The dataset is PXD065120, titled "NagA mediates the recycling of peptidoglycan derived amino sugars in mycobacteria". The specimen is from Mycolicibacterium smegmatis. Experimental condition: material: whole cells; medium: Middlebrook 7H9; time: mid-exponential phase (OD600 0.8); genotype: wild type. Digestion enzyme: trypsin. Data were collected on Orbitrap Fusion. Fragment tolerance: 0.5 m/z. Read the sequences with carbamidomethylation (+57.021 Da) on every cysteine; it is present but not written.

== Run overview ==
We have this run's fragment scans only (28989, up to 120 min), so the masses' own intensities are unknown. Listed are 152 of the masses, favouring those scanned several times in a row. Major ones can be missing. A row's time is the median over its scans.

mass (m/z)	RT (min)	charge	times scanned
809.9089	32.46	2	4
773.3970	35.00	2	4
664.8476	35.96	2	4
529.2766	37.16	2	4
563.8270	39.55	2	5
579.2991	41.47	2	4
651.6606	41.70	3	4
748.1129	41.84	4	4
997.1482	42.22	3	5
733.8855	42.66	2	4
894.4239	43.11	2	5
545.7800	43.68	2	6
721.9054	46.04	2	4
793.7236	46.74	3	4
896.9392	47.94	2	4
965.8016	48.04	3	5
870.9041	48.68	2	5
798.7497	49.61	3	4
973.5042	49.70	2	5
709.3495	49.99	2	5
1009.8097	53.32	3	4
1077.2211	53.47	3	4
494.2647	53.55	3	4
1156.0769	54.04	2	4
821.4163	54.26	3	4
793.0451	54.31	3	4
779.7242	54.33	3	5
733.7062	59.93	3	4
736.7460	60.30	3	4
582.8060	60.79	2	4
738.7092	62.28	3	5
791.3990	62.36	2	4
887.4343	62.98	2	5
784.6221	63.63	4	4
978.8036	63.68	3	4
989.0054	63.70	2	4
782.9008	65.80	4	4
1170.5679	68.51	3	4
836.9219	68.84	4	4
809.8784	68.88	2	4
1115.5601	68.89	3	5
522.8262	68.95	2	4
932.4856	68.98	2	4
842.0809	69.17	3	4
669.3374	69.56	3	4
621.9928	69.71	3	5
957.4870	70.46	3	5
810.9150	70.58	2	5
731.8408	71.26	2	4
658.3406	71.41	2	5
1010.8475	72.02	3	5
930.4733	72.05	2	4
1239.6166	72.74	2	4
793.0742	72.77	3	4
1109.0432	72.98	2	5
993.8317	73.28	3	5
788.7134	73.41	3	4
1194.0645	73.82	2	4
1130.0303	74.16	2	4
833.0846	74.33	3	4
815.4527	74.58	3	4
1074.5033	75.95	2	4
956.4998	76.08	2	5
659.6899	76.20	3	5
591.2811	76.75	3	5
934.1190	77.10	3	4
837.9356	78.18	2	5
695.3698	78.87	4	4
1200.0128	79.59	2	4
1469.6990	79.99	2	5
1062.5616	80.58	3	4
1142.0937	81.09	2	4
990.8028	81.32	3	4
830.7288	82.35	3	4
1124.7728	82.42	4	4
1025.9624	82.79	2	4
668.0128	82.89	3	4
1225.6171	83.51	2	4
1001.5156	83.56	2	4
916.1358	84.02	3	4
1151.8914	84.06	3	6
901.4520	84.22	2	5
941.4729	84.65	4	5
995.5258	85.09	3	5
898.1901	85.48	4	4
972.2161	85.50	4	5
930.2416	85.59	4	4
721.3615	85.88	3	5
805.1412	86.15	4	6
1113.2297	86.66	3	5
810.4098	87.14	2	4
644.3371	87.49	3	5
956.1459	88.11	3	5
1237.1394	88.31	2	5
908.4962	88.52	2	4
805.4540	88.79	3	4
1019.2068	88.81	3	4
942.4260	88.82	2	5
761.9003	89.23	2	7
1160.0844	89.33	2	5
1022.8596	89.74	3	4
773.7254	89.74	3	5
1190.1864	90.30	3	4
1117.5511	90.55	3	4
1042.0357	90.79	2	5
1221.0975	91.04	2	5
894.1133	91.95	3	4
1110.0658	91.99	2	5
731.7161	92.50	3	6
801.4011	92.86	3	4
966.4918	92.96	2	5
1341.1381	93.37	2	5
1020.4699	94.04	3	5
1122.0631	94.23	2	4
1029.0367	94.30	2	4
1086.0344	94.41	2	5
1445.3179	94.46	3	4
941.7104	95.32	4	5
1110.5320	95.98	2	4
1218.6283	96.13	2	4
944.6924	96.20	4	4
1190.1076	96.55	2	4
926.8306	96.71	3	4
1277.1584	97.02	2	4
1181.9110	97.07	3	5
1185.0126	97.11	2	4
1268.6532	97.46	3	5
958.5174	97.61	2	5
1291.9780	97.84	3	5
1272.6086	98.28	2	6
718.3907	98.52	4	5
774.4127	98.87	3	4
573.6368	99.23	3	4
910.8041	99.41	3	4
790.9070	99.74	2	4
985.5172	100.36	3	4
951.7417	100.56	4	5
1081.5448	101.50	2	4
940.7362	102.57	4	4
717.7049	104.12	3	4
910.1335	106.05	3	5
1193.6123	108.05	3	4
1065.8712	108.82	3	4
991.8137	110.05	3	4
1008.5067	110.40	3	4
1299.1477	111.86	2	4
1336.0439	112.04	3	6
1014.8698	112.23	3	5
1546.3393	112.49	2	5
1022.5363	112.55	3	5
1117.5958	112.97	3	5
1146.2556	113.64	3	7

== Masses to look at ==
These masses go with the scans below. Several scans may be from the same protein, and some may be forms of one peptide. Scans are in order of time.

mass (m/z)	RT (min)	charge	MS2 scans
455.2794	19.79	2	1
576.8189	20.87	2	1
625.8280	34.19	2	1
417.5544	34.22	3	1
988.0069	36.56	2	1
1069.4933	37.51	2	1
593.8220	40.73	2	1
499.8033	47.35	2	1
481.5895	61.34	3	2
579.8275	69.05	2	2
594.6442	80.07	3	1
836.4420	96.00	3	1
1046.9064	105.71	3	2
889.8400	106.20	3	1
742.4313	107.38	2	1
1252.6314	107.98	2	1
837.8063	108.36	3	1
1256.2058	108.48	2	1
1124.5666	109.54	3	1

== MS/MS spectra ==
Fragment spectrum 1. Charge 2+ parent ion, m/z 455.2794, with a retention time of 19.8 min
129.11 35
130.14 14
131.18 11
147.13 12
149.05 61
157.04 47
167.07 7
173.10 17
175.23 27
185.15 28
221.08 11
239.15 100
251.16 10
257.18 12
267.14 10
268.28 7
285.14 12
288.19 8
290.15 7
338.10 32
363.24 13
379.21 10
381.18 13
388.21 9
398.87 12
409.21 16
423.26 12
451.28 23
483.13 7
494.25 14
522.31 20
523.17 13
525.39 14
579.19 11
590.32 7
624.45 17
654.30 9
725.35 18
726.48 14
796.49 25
Fragment matches:
m/z 147.13: y_1 +K
m/z 388.21: y_3 +LK
m/z 525.39: y_4 +H
m/z 654.30: y_5 +E
m/z 725.35: y_6 +A
m/z 363.24: y_6^2
m/z 796.49: y_7 +A
m/z 398.87: y_7^2
m/z 185.15: b_2 +LA
m/z 522.31: b_5 +AEH
m/z 129.11: y_1-18
m/z 257.18: y_2-18
m/z 167.07: b_2-18
m/z 157.04: a_2
m/z 494.25: a_5
Candidate sequences:
1) LAAEHLKK, 0.99
From: Conserved hypothetical alanine and leucine rich protein (MSMEI_2678, I7G7B0)

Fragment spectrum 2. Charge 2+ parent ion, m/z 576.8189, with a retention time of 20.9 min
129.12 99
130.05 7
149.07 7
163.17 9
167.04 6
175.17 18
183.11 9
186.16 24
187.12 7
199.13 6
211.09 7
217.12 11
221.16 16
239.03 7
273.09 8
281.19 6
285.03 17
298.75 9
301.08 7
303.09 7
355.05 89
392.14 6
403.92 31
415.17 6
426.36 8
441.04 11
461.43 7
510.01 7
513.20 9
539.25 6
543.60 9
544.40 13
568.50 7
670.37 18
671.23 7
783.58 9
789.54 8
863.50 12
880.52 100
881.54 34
Fragment matches:
m/z 175.17: y_1 +R
m/z 426.36: y_3 +HN
m/z 539.25: y_4 +I
m/z 670.37: y_5 +M
m/z 783.58: y_6 +L
m/z 880.52: y_7 +P
m/z 441.04: y_7^2
m/z 273.09: b_3 +SGK
m/z 863.50: y_7-17
m/z 671.23: y_5 iso1
m/z 881.54: y_7 iso1
Candidate sequences:
1) SGKPLMIHNR, 0.99
From: TatD-related deoxyribonuclease (tatD, I7G7N5)

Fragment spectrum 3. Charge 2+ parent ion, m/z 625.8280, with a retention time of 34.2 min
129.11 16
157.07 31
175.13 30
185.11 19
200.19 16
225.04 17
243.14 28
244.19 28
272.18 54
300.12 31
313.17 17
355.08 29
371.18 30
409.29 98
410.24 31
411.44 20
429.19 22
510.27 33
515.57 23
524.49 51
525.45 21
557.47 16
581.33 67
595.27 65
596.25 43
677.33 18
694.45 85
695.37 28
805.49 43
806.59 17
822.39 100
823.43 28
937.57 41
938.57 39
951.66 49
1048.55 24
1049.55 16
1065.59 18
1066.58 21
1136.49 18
Fragment matches:
m/z 175.13: y_1 +R
m/z 409.29: y_3 +HP
m/z 510.27: y_4 +T
m/z 581.33: y_5 +A
m/z 694.45: y_6 +L
m/z 822.39: y_7 +Q
m/z 951.66: y_8 +E
m/z 300.12: b_3 +ADL
m/z 429.19: b_4 +E
m/z 157.07: y_1-18
m/z 677.33: y_6-17
m/z 805.49: y_7-17
m/z 1048.55: a_10
m/z 272.18: y_2 or a_3
m/z 410.24: y_3 iso1
m/z 695.37: y_6 iso1
m/z 806.59: y_7-17 iso1
m/z 823.43: y_7 iso1
Candidate sequences:
1) ADLEQLATHPR, 0.85
2) ALDEQLATHPR, 0.15
The peaks leave doubt about the order of one residue pair.
From: TatD-related deoxyribonuclease (tatD, I7G7N5)

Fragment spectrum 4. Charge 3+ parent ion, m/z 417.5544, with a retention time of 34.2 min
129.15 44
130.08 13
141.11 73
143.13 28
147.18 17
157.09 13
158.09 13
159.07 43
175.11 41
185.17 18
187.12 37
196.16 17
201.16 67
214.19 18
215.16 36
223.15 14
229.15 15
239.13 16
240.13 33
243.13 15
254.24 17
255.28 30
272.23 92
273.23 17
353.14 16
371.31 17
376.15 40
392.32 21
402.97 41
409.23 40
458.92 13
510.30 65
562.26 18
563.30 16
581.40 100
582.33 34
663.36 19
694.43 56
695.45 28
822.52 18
The same neutral mass as scan 3, in a different charge state and at about the same time. Recurring here: scan 3's y_1, y_3, y_4, y_5, y_6 and y_7.
Fragment matches:
m/z 175.11: y_1 +R
m/z 272.23: y_2 +P
m/z 409.23: y_3 +H
m/z 510.30: y_4 +T
m/z 581.40: y_5 +A
m/z 694.43: y_6 +L
m/z 822.52: y_7 +Q
m/z 187.12: b_2 +AD
m/z 371.31: b_7^2
m/z 157.09: y_1-18
m/z 254.24: y_2-18
m/z 392.32: y_3-17
m/z 159.07: a_2
m/z 582.33: y_5 iso1
m/z 695.45: y_6 iso1
Candidate sequences:
1) ADLEQLATHPR, 0.99
From: TatD-related deoxyribonuclease (tatD, I7G7N5)

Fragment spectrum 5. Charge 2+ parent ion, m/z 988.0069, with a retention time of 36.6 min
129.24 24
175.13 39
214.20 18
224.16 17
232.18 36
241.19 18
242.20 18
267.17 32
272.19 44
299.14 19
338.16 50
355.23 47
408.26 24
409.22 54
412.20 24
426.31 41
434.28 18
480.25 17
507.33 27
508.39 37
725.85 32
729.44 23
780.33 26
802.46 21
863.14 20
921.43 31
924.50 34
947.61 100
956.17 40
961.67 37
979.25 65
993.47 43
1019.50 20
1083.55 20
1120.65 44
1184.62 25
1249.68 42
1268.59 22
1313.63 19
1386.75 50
Fragment matches:
m/z 175.13: y_1 +R
m/z 272.19: y_2 +P
m/z 409.22: y_3 +H
m/z 508.39: y_4 +V
m/z 1083.55: y_9
m/z 1184.62: y_10 +T
m/z 1313.63: y_11 +E
m/z 725.85: y_12^2 +H
m/z 242.20: b_2 +QL
m/z 355.23: b_3 +L
m/z 426.31: b_4 +A
m/z 224.16: b_2-18
m/z 338.16: b_3-17
m/z 408.26: b_4-18
m/z 507.33: b_5-18
m/z 214.20: a_2
m/z 979.25: p-18^2
Candidate sequences:
1) QLLAVHETAEEM(+15.99)VVHPR, 0.99
From: Hemerythrin HHE cation binding region (MSMEG_2415, A0QV17)

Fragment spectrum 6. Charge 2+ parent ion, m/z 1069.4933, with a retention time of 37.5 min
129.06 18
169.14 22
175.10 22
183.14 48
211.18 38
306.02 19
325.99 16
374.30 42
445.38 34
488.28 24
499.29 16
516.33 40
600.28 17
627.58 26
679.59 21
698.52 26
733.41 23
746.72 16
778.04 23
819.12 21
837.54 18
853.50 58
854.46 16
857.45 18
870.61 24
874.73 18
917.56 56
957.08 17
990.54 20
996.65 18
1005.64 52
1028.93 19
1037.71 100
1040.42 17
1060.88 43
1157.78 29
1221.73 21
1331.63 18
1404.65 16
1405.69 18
Fragment matches:
m/z 175.10: y_1 +R
m/z 917.56: y_7
m/z 211.18: b_2 +PL
m/z 374.30: b_3 +Y
m/z 445.38: b_4 +A
m/z 516.33: b_5 +A
m/z 679.59: b_6 +Y
m/z 1221.73: b_11
m/z 183.14: a_2
m/z 488.28: a_5
m/z 1060.88: p-18^2
Candidate sequences:
1) PLYAAYGSNM(+15.99)HPEQM(+15.99)LQR, 0.90
From: Gamma-glutamylcyclotransferase (MSMEG_1734, A0QT68)

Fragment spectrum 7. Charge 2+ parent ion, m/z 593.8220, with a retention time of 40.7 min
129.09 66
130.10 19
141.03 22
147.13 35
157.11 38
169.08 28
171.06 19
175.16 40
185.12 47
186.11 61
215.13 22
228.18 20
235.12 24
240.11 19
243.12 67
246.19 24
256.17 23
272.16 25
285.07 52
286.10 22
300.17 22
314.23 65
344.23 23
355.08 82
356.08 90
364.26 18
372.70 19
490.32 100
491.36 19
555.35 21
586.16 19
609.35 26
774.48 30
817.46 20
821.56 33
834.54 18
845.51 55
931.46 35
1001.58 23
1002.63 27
Fragment matches:
m/z 147.13: y_1 +K
m/z 246.19: y_2 +V
m/z 490.32: y_4 +PF
m/z 774.48: y_6 +FH
m/z 845.51: y_7 +A
m/z 1001.58: y_9 +GV
m/z 186.11: b_3 +GGA
m/z 243.12: b_4 +G
m/z 129.09: y_1-18
m/z 228.18: y_2-18
m/z 609.35: y_5-18
m/z 169.08: b_3-17
m/z 215.13: a_4
m/z 314.23: a_5
m/z 491.36: y_4 iso1
Candidate sequences:
1) GGAGVAFHPFVK, 0.99
From: Topoisomerase subunit TopoM (topoM, A0QPN1)

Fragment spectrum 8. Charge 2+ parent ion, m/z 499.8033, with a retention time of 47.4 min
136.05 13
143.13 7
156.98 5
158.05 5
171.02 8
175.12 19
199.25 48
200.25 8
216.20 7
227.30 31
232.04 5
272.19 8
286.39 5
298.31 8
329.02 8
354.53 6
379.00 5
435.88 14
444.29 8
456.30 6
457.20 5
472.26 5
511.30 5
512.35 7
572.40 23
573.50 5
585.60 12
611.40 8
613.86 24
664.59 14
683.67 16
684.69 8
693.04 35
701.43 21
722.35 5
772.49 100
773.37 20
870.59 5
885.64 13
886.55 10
Fragment matches:
m/z 175.12: y_1 +R
m/z 444.29: y_4 +LGV
m/z 572.40: y_5 +Q
m/z 701.43: y_6 +E
m/z 772.49: y_7 +A
m/z 885.64: y_8 +L
m/z 227.30: b_2 +LL
m/z 298.31: b_3 +A
m/z 158.05: y_1-17
m/z 199.25: a_2
m/z 573.50: y_5 iso1
m/z 773.37: y_7 iso1
m/z 886.55: y_8 iso1
Candidate sequences:
1) LLAEQLGVR, 0.99
From: Conserved hypothetical alanine and leucine rich protein (MSMEI_2678, I7G7B0)

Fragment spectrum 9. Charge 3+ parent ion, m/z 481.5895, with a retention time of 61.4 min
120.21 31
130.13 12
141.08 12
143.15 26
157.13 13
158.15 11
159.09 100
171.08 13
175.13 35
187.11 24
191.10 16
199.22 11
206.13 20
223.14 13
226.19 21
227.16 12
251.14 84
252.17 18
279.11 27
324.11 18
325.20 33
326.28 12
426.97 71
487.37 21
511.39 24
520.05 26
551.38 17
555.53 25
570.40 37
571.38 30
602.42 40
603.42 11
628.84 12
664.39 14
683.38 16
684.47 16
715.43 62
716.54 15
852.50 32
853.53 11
Fragment matches:
m/z 175.13: y_1 +R
m/z 487.37: y_4 +LAK
m/z 602.42: y_5 +D
m/z 715.43: y_6 +I
m/z 852.50: y_7 +H
m/z 426.97: y_7^2
m/z 520.05: y_8^2 +W
m/z 555.53: y_9^2 +A
m/z 628.84: y_10^2 +F
m/z 664.39: y_11^2 +A
m/z 187.11: b_2 +DA
m/z 157.13: y_1-18
m/z 120.21: Imm-F
m/z 159.09: Imm-W
m/z 603.42: y_5 iso1
m/z 716.54: y_6 iso1
m/z 853.53: y_7 iso1
Candidate sequences:
1) DAFAWHIDLAKR, 0.99
From: TatD-related deoxyribonuclease (tatD, I7G7N5)

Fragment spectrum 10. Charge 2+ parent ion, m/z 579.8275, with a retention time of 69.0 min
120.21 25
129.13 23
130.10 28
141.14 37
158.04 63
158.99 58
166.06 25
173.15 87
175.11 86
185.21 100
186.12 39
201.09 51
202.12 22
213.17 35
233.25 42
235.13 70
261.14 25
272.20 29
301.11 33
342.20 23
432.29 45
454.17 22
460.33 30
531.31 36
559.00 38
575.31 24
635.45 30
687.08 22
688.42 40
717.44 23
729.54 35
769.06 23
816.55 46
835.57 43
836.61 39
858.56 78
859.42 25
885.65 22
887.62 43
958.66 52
Fragment matches:
m/z 175.11: y_1 +R
m/z 460.33: y_4 +LAT
m/z 575.31: y_5 +D
m/z 688.42: y_6 +L
m/z 858.56: y_8 +GL
m/z 202.12: b_2 +NS
m/z 301.11: b_3 +V
m/z 454.17: b_5-17
m/z 859.42: y_8 iso1
Candidate sequences:
1) NSVGLLDLATR, 0.99
From: Fatty-acid-CoA ligase FadD6 (fadD6, I7GER0)

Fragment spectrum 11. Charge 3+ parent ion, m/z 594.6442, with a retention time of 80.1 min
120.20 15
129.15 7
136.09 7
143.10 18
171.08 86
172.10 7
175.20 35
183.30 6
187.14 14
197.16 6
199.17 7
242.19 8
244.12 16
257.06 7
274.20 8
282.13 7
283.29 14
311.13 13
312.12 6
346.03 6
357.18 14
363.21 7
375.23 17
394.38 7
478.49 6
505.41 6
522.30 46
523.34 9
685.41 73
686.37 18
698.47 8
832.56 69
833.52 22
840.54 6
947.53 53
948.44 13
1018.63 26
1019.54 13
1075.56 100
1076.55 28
Fragment matches:
m/z 175.20: y_1 +R
m/z 375.23: y_3 +VT
m/z 698.47: y_5 +HW
m/z 840.54: y_7 +AA
m/z 478.49: y_8^2 +D
m/z 685.41: y_12^2
m/z 199.17: b_2 +VV
m/z 282.13: b_3-18
m/z 171.08: a_2
m/z 357.18: y_9^3 or y_3-18
Candidate sequences:
1) VVTIADDLDAAHWVTR, 0.90
From: TatD-related deoxyribonuclease (tatD, I7G7N5)

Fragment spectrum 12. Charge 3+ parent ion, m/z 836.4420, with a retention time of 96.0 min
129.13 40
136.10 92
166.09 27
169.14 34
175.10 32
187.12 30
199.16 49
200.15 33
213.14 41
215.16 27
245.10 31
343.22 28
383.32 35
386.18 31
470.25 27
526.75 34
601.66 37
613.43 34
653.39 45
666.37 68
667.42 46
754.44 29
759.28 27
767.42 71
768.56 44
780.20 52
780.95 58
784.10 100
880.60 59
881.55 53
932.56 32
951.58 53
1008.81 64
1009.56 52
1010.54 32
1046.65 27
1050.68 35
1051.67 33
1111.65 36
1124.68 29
Fragment matches:
m/z 175.10: y_1 +R
m/z 653.39: y_5
m/z 754.44: y_6 +T
m/z 1111.65: y_9 +PFL
m/z 199.16: a_2
Candidate sequences:
1) LIPQGQMLVETDAPFLTPHPFR, 0.90
From: TatD-related deoxyribonuclease (tatD, I7G7N5)

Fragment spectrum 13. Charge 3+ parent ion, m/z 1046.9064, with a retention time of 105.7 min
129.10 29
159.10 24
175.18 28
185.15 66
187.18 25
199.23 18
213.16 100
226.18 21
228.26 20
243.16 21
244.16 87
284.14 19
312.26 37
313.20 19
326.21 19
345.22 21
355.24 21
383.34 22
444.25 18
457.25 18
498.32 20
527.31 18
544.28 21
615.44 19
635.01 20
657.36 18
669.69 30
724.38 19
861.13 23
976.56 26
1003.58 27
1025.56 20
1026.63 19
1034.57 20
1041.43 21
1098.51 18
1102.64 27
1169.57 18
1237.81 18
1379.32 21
Fragment matches:
m/z 244.16: y_2 +PK
m/z 345.22: y_3 +T
m/z 544.28: y_6 +AGA
m/z 657.36: y_7 +L
m/z 1003.58: y_10 +QAF
m/z 1102.64: y_11 +V
m/z 976.56: y_30^3
m/z 213.16: b_2 +IV
m/z 312.26: b_3 +V
m/z 383.34: b_4 +A
m/z 1025.56: b_11
m/z 669.69: b_14^2 +LEA
m/z 129.10: y_1-18
m/z 226.18: y_2-18
m/z 527.31: y_6-17
m/z 185.15: a_2
m/z 284.14: a_3
m/z 355.24: a_4
Candidate sequences:
1) IVVAADADKAALEAAALADEKVQAFLAGATPK, 0.90
From: Leucine--tRNA ligase (leuS, A0R7H5)

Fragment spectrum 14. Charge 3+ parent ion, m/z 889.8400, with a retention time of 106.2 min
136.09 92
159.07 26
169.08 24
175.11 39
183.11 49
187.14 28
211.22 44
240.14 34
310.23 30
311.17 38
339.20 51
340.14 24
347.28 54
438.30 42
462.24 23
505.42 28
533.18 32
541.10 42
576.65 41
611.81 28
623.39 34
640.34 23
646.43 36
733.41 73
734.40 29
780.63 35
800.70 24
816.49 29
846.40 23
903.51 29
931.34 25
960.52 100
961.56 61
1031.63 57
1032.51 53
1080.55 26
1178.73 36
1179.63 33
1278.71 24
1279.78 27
Fragment matches:
m/z 175.11: y_1 +R
m/z 1278.71: y_10
m/z 640.34: y_10^2
m/z 780.63: y_13^2 +PLA
m/z 1080.55: a_11
m/z 931.34: y_16^2 or y_7
m/z 159.07: Imm-W
Candidate sequences:
1) AAIEPLVLMVAPLAPHLAEELWKR, 0.60
From: Leucine--tRNA ligase (leuS, A0R7H5), if the peptide is right

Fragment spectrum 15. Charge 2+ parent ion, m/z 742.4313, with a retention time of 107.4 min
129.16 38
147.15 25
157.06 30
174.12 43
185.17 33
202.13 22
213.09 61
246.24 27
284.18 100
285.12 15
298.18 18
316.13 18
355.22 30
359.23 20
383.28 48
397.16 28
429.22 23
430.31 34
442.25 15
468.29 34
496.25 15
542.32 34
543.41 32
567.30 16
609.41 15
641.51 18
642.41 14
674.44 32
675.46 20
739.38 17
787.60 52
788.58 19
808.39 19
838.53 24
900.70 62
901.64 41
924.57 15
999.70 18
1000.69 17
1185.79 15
Fragment matches:
m/z 147.15: y_1 +K
m/z 246.24: y_2 +V
m/z 359.23: y_3 +I
m/z 430.31: y_4 +A
m/z 674.44: y_6 +ML
m/z 787.60: y_7 +L
m/z 900.70: y_8 +L
m/z 999.70: y_9 +V
m/z 1185.79: y_11 +DA
m/z 202.13: b_2 +NS
m/z 129.16: y_1-18
m/z 185.17: b_2-17
m/z 397.16: b_4-17
m/z 468.29: b_5-17
m/z 567.30: b_6-17
m/z 924.57: b_9-17
m/z 174.12: a_2
m/z 788.58: y_7 iso1
m/z 901.64: y_8 iso1
Candidate sequences:
1) NSPDAVLLMLAIVK, 0.99
From: Fatty-acid-CoA ligase FadD6 (fadD6, I7GER0)

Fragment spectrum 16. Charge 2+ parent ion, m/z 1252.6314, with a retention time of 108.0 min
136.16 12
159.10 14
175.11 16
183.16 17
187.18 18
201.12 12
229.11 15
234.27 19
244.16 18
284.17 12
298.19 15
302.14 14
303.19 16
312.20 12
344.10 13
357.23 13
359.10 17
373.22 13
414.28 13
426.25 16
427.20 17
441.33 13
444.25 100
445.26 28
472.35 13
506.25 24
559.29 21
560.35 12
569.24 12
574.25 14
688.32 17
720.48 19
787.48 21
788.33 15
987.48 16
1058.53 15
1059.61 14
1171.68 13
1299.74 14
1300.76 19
Fragment matches:
m/z 234.27: y_2 +SK
m/z 444.25: y_4 +PL
m/z 559.29: y_5 +D
m/z 688.32: y_6 +E
m/z 787.48: y_7 +V
m/z 987.48: y_9 +TV
m/z 1058.53: y_10 +A
m/z 1171.68: y_11 +L
m/z 1299.74: y_13 +GA
m/z 426.25: y_4-18
m/z 427.20: y_4-17
m/z 344.10: b_3-18
m/z 187.18: a_2
m/z 159.10: Imm-W
m/z 445.26: y_4 iso1
Candidate sequences:
1) LTFGGEDIGWEGALATVVEDPLSK, 0.90
From: Gamma-glutamylcyclotransferase (MSMEG_1734, A0QT68)

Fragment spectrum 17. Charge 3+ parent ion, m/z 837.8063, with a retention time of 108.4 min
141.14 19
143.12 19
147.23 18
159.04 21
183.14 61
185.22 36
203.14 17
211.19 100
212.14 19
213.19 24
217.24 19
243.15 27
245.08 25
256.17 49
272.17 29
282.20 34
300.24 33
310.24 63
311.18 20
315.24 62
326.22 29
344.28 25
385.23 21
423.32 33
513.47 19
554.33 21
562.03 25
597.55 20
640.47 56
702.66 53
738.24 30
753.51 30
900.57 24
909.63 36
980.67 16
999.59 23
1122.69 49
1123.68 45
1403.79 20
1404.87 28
Fragment matches:
m/z 147.23: y_1 +K
m/z 513.47: y_8^2
m/z 1122.69: y_9 +P
m/z 562.03: y_9^2
m/z 597.55: y_10^2 +A
m/z 1403.79: y_12 +PL
m/z 702.66: y_12^2
m/z 738.24: y_13^2 +A
m/z 909.63: y_16^2 +LMV
m/z 143.12: b_2 +AA
m/z 256.17: b_3 +I
m/z 385.23: b_4 +E
m/z 315.24: y_2-18
m/z 900.57: y_16-18^2
m/z 159.04: Imm-W
Candidate sequences:
1) AAIEPLVLMVAPLAPHLAEELWK, 0.90
From: Leucine--tRNA ligase (leuS, A0R7H5)

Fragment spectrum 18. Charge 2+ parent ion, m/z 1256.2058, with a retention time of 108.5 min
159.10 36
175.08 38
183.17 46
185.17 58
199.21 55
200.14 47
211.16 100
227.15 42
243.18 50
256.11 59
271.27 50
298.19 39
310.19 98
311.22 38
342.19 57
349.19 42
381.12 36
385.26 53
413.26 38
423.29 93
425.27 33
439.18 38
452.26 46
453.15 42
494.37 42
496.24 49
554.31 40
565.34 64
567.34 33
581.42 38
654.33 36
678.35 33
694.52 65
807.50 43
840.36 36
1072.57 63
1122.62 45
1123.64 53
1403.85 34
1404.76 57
Same neutral mass as scan 17, in a different charge state and at about the same time. Recurring here: that scan's b_3, b_4, y_9 and y_12.
Fragment matches:
m/z 1122.62: y_9
m/z 1403.85: y_12 +PLA
m/z 256.11: b_3 +AAI
m/z 385.26: b_4 +E
m/z 694.52: b_7 +PLV
m/z 807.50: b_8 +L
m/z 567.34: a_6
m/z 159.10: Imm-W
Candidate sequences:
1) AAIEPLVLMVAPLAPHLAEELWK, 0.90
From: Leucine--tRNA ligase (leuS, A0R7H5)

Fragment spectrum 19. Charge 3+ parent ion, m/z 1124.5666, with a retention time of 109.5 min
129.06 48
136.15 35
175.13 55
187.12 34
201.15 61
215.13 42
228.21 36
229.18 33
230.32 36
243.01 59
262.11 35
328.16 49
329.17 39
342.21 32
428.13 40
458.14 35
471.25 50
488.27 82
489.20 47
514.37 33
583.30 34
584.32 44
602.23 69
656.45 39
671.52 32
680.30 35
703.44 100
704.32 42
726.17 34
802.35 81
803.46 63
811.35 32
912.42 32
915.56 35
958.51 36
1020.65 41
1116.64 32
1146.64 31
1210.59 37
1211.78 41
Fragment matches:
m/z 175.13: y_1 +R
m/z 262.11: y_2 +S
m/z 488.27: y_4 +PE
m/z 602.23: y_5 +N
m/z 703.44: y_6 +T
m/z 802.35: y_7 +V
m/z 915.56: y_8 +L
m/z 328.16: b_3 +LDV
m/z 811.35: b_7
m/z 1211.78: b_11
m/z 201.15: a_2
m/z 704.32: y_6 iso1
Candidate sequences:
1) LDVIELQAEAEKLDAEFAELNDLVTNPESR, 0.90
From: Topoisomerase subunit TopoM (topoM, A0QPN1)

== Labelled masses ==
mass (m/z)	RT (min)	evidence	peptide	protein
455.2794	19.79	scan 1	LAAEHLKK	Conserved hypothetical alanine and leucine rich protein (I7G7B0)
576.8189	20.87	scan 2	SGKPLMIHNR	tatD
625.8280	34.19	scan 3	ADLEQLATHPR	tatD
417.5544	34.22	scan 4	ADLEQLATHPR	tatD
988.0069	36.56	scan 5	QLLAVHETAEEM(+15.99)VVHPR	Hemerythrin HHE cation binding region (A0QV17)
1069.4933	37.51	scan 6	PLYAAYGSNM(+15.99)HPEQM(+15.99)LQR	Gamma-glutamylcyclotransferase (A0QT68)
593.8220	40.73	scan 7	GGAGVAFHPFVK	topoM
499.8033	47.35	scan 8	LLAEQLGVR	Conserved hypothetical alanine and leucine rich protein (I7G7B0)
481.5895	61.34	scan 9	DAFAWHIDLAKR	tatD
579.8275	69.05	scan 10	NSVGLLDLATR	fadD6
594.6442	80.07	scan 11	VVTIADDLDAAHWVTR	tatD
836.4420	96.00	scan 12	LIPQGQMLVETDAPFLTPHPFR	tatD
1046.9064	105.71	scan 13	IVVAADADKAALEAAALADEKVQAFLAGATPK	leuS
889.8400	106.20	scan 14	AAIEPLVLMVAPLAPHLAEELWKR (uncertain)	leuS, if the peptide is right
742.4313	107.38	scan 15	NSPDAVLLMLAIVK	fadD6
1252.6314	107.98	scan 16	LTFGGEDIGWEGALATVVEDPLSK	Gamma-glutamylcyclotransferase (A0QT68)
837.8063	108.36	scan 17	AAIEPLVLMVAPLAPHLAEELWK	leuS
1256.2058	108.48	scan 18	AAIEPLVLMVAPLAPHLAEELWK	leuS
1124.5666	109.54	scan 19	LDVIELQAEAEKLDAEFAELNDLVTNPESR	topoM

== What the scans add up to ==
- Scans 1 and 8: 2 peptides of Conserved hypothetical alanine and leucine rich protein (MSMEI_2678, I7G7B0). These scans cover residues 54-61 and 135-143 of its 348 residues.
- Scans 2, 3, 4, 9, 11 and 12: 5 peptides of TatD-related deoxyribonuclease (tatD, I7G7N5). These scans cover residues 53-68, 96-106, 134-155 and 216-237 of its 284 residues.
- Scans 6 and 16: 2 peptides of Gamma-glutamylcyclotransferase (MSMEG_1734, A0QT68). These scans cover residues 2-19 and 36-59 of its 155 residues.
- Scans 7 and 19: 2 peptides of Topoisomerase subunit TopoM (topoM, A0QPN1). These scans cover residues 437-466 and 657-668 of its 713 residues.
- Scans 10 and 15: 2 peptides of Fatty-acid-CoA ligase FadD6 (fadD6, I7GER0). These scans cover residues 9-19 and 105-118 of its 592 residues.
- Scans 13, 17 and 18: 2 peptides of Leucine--tRNA ligase (leuS, A0R7H5). These scans cover residues 846-868 and 908-939 of its 953 residues. Scan 14 may belong here too.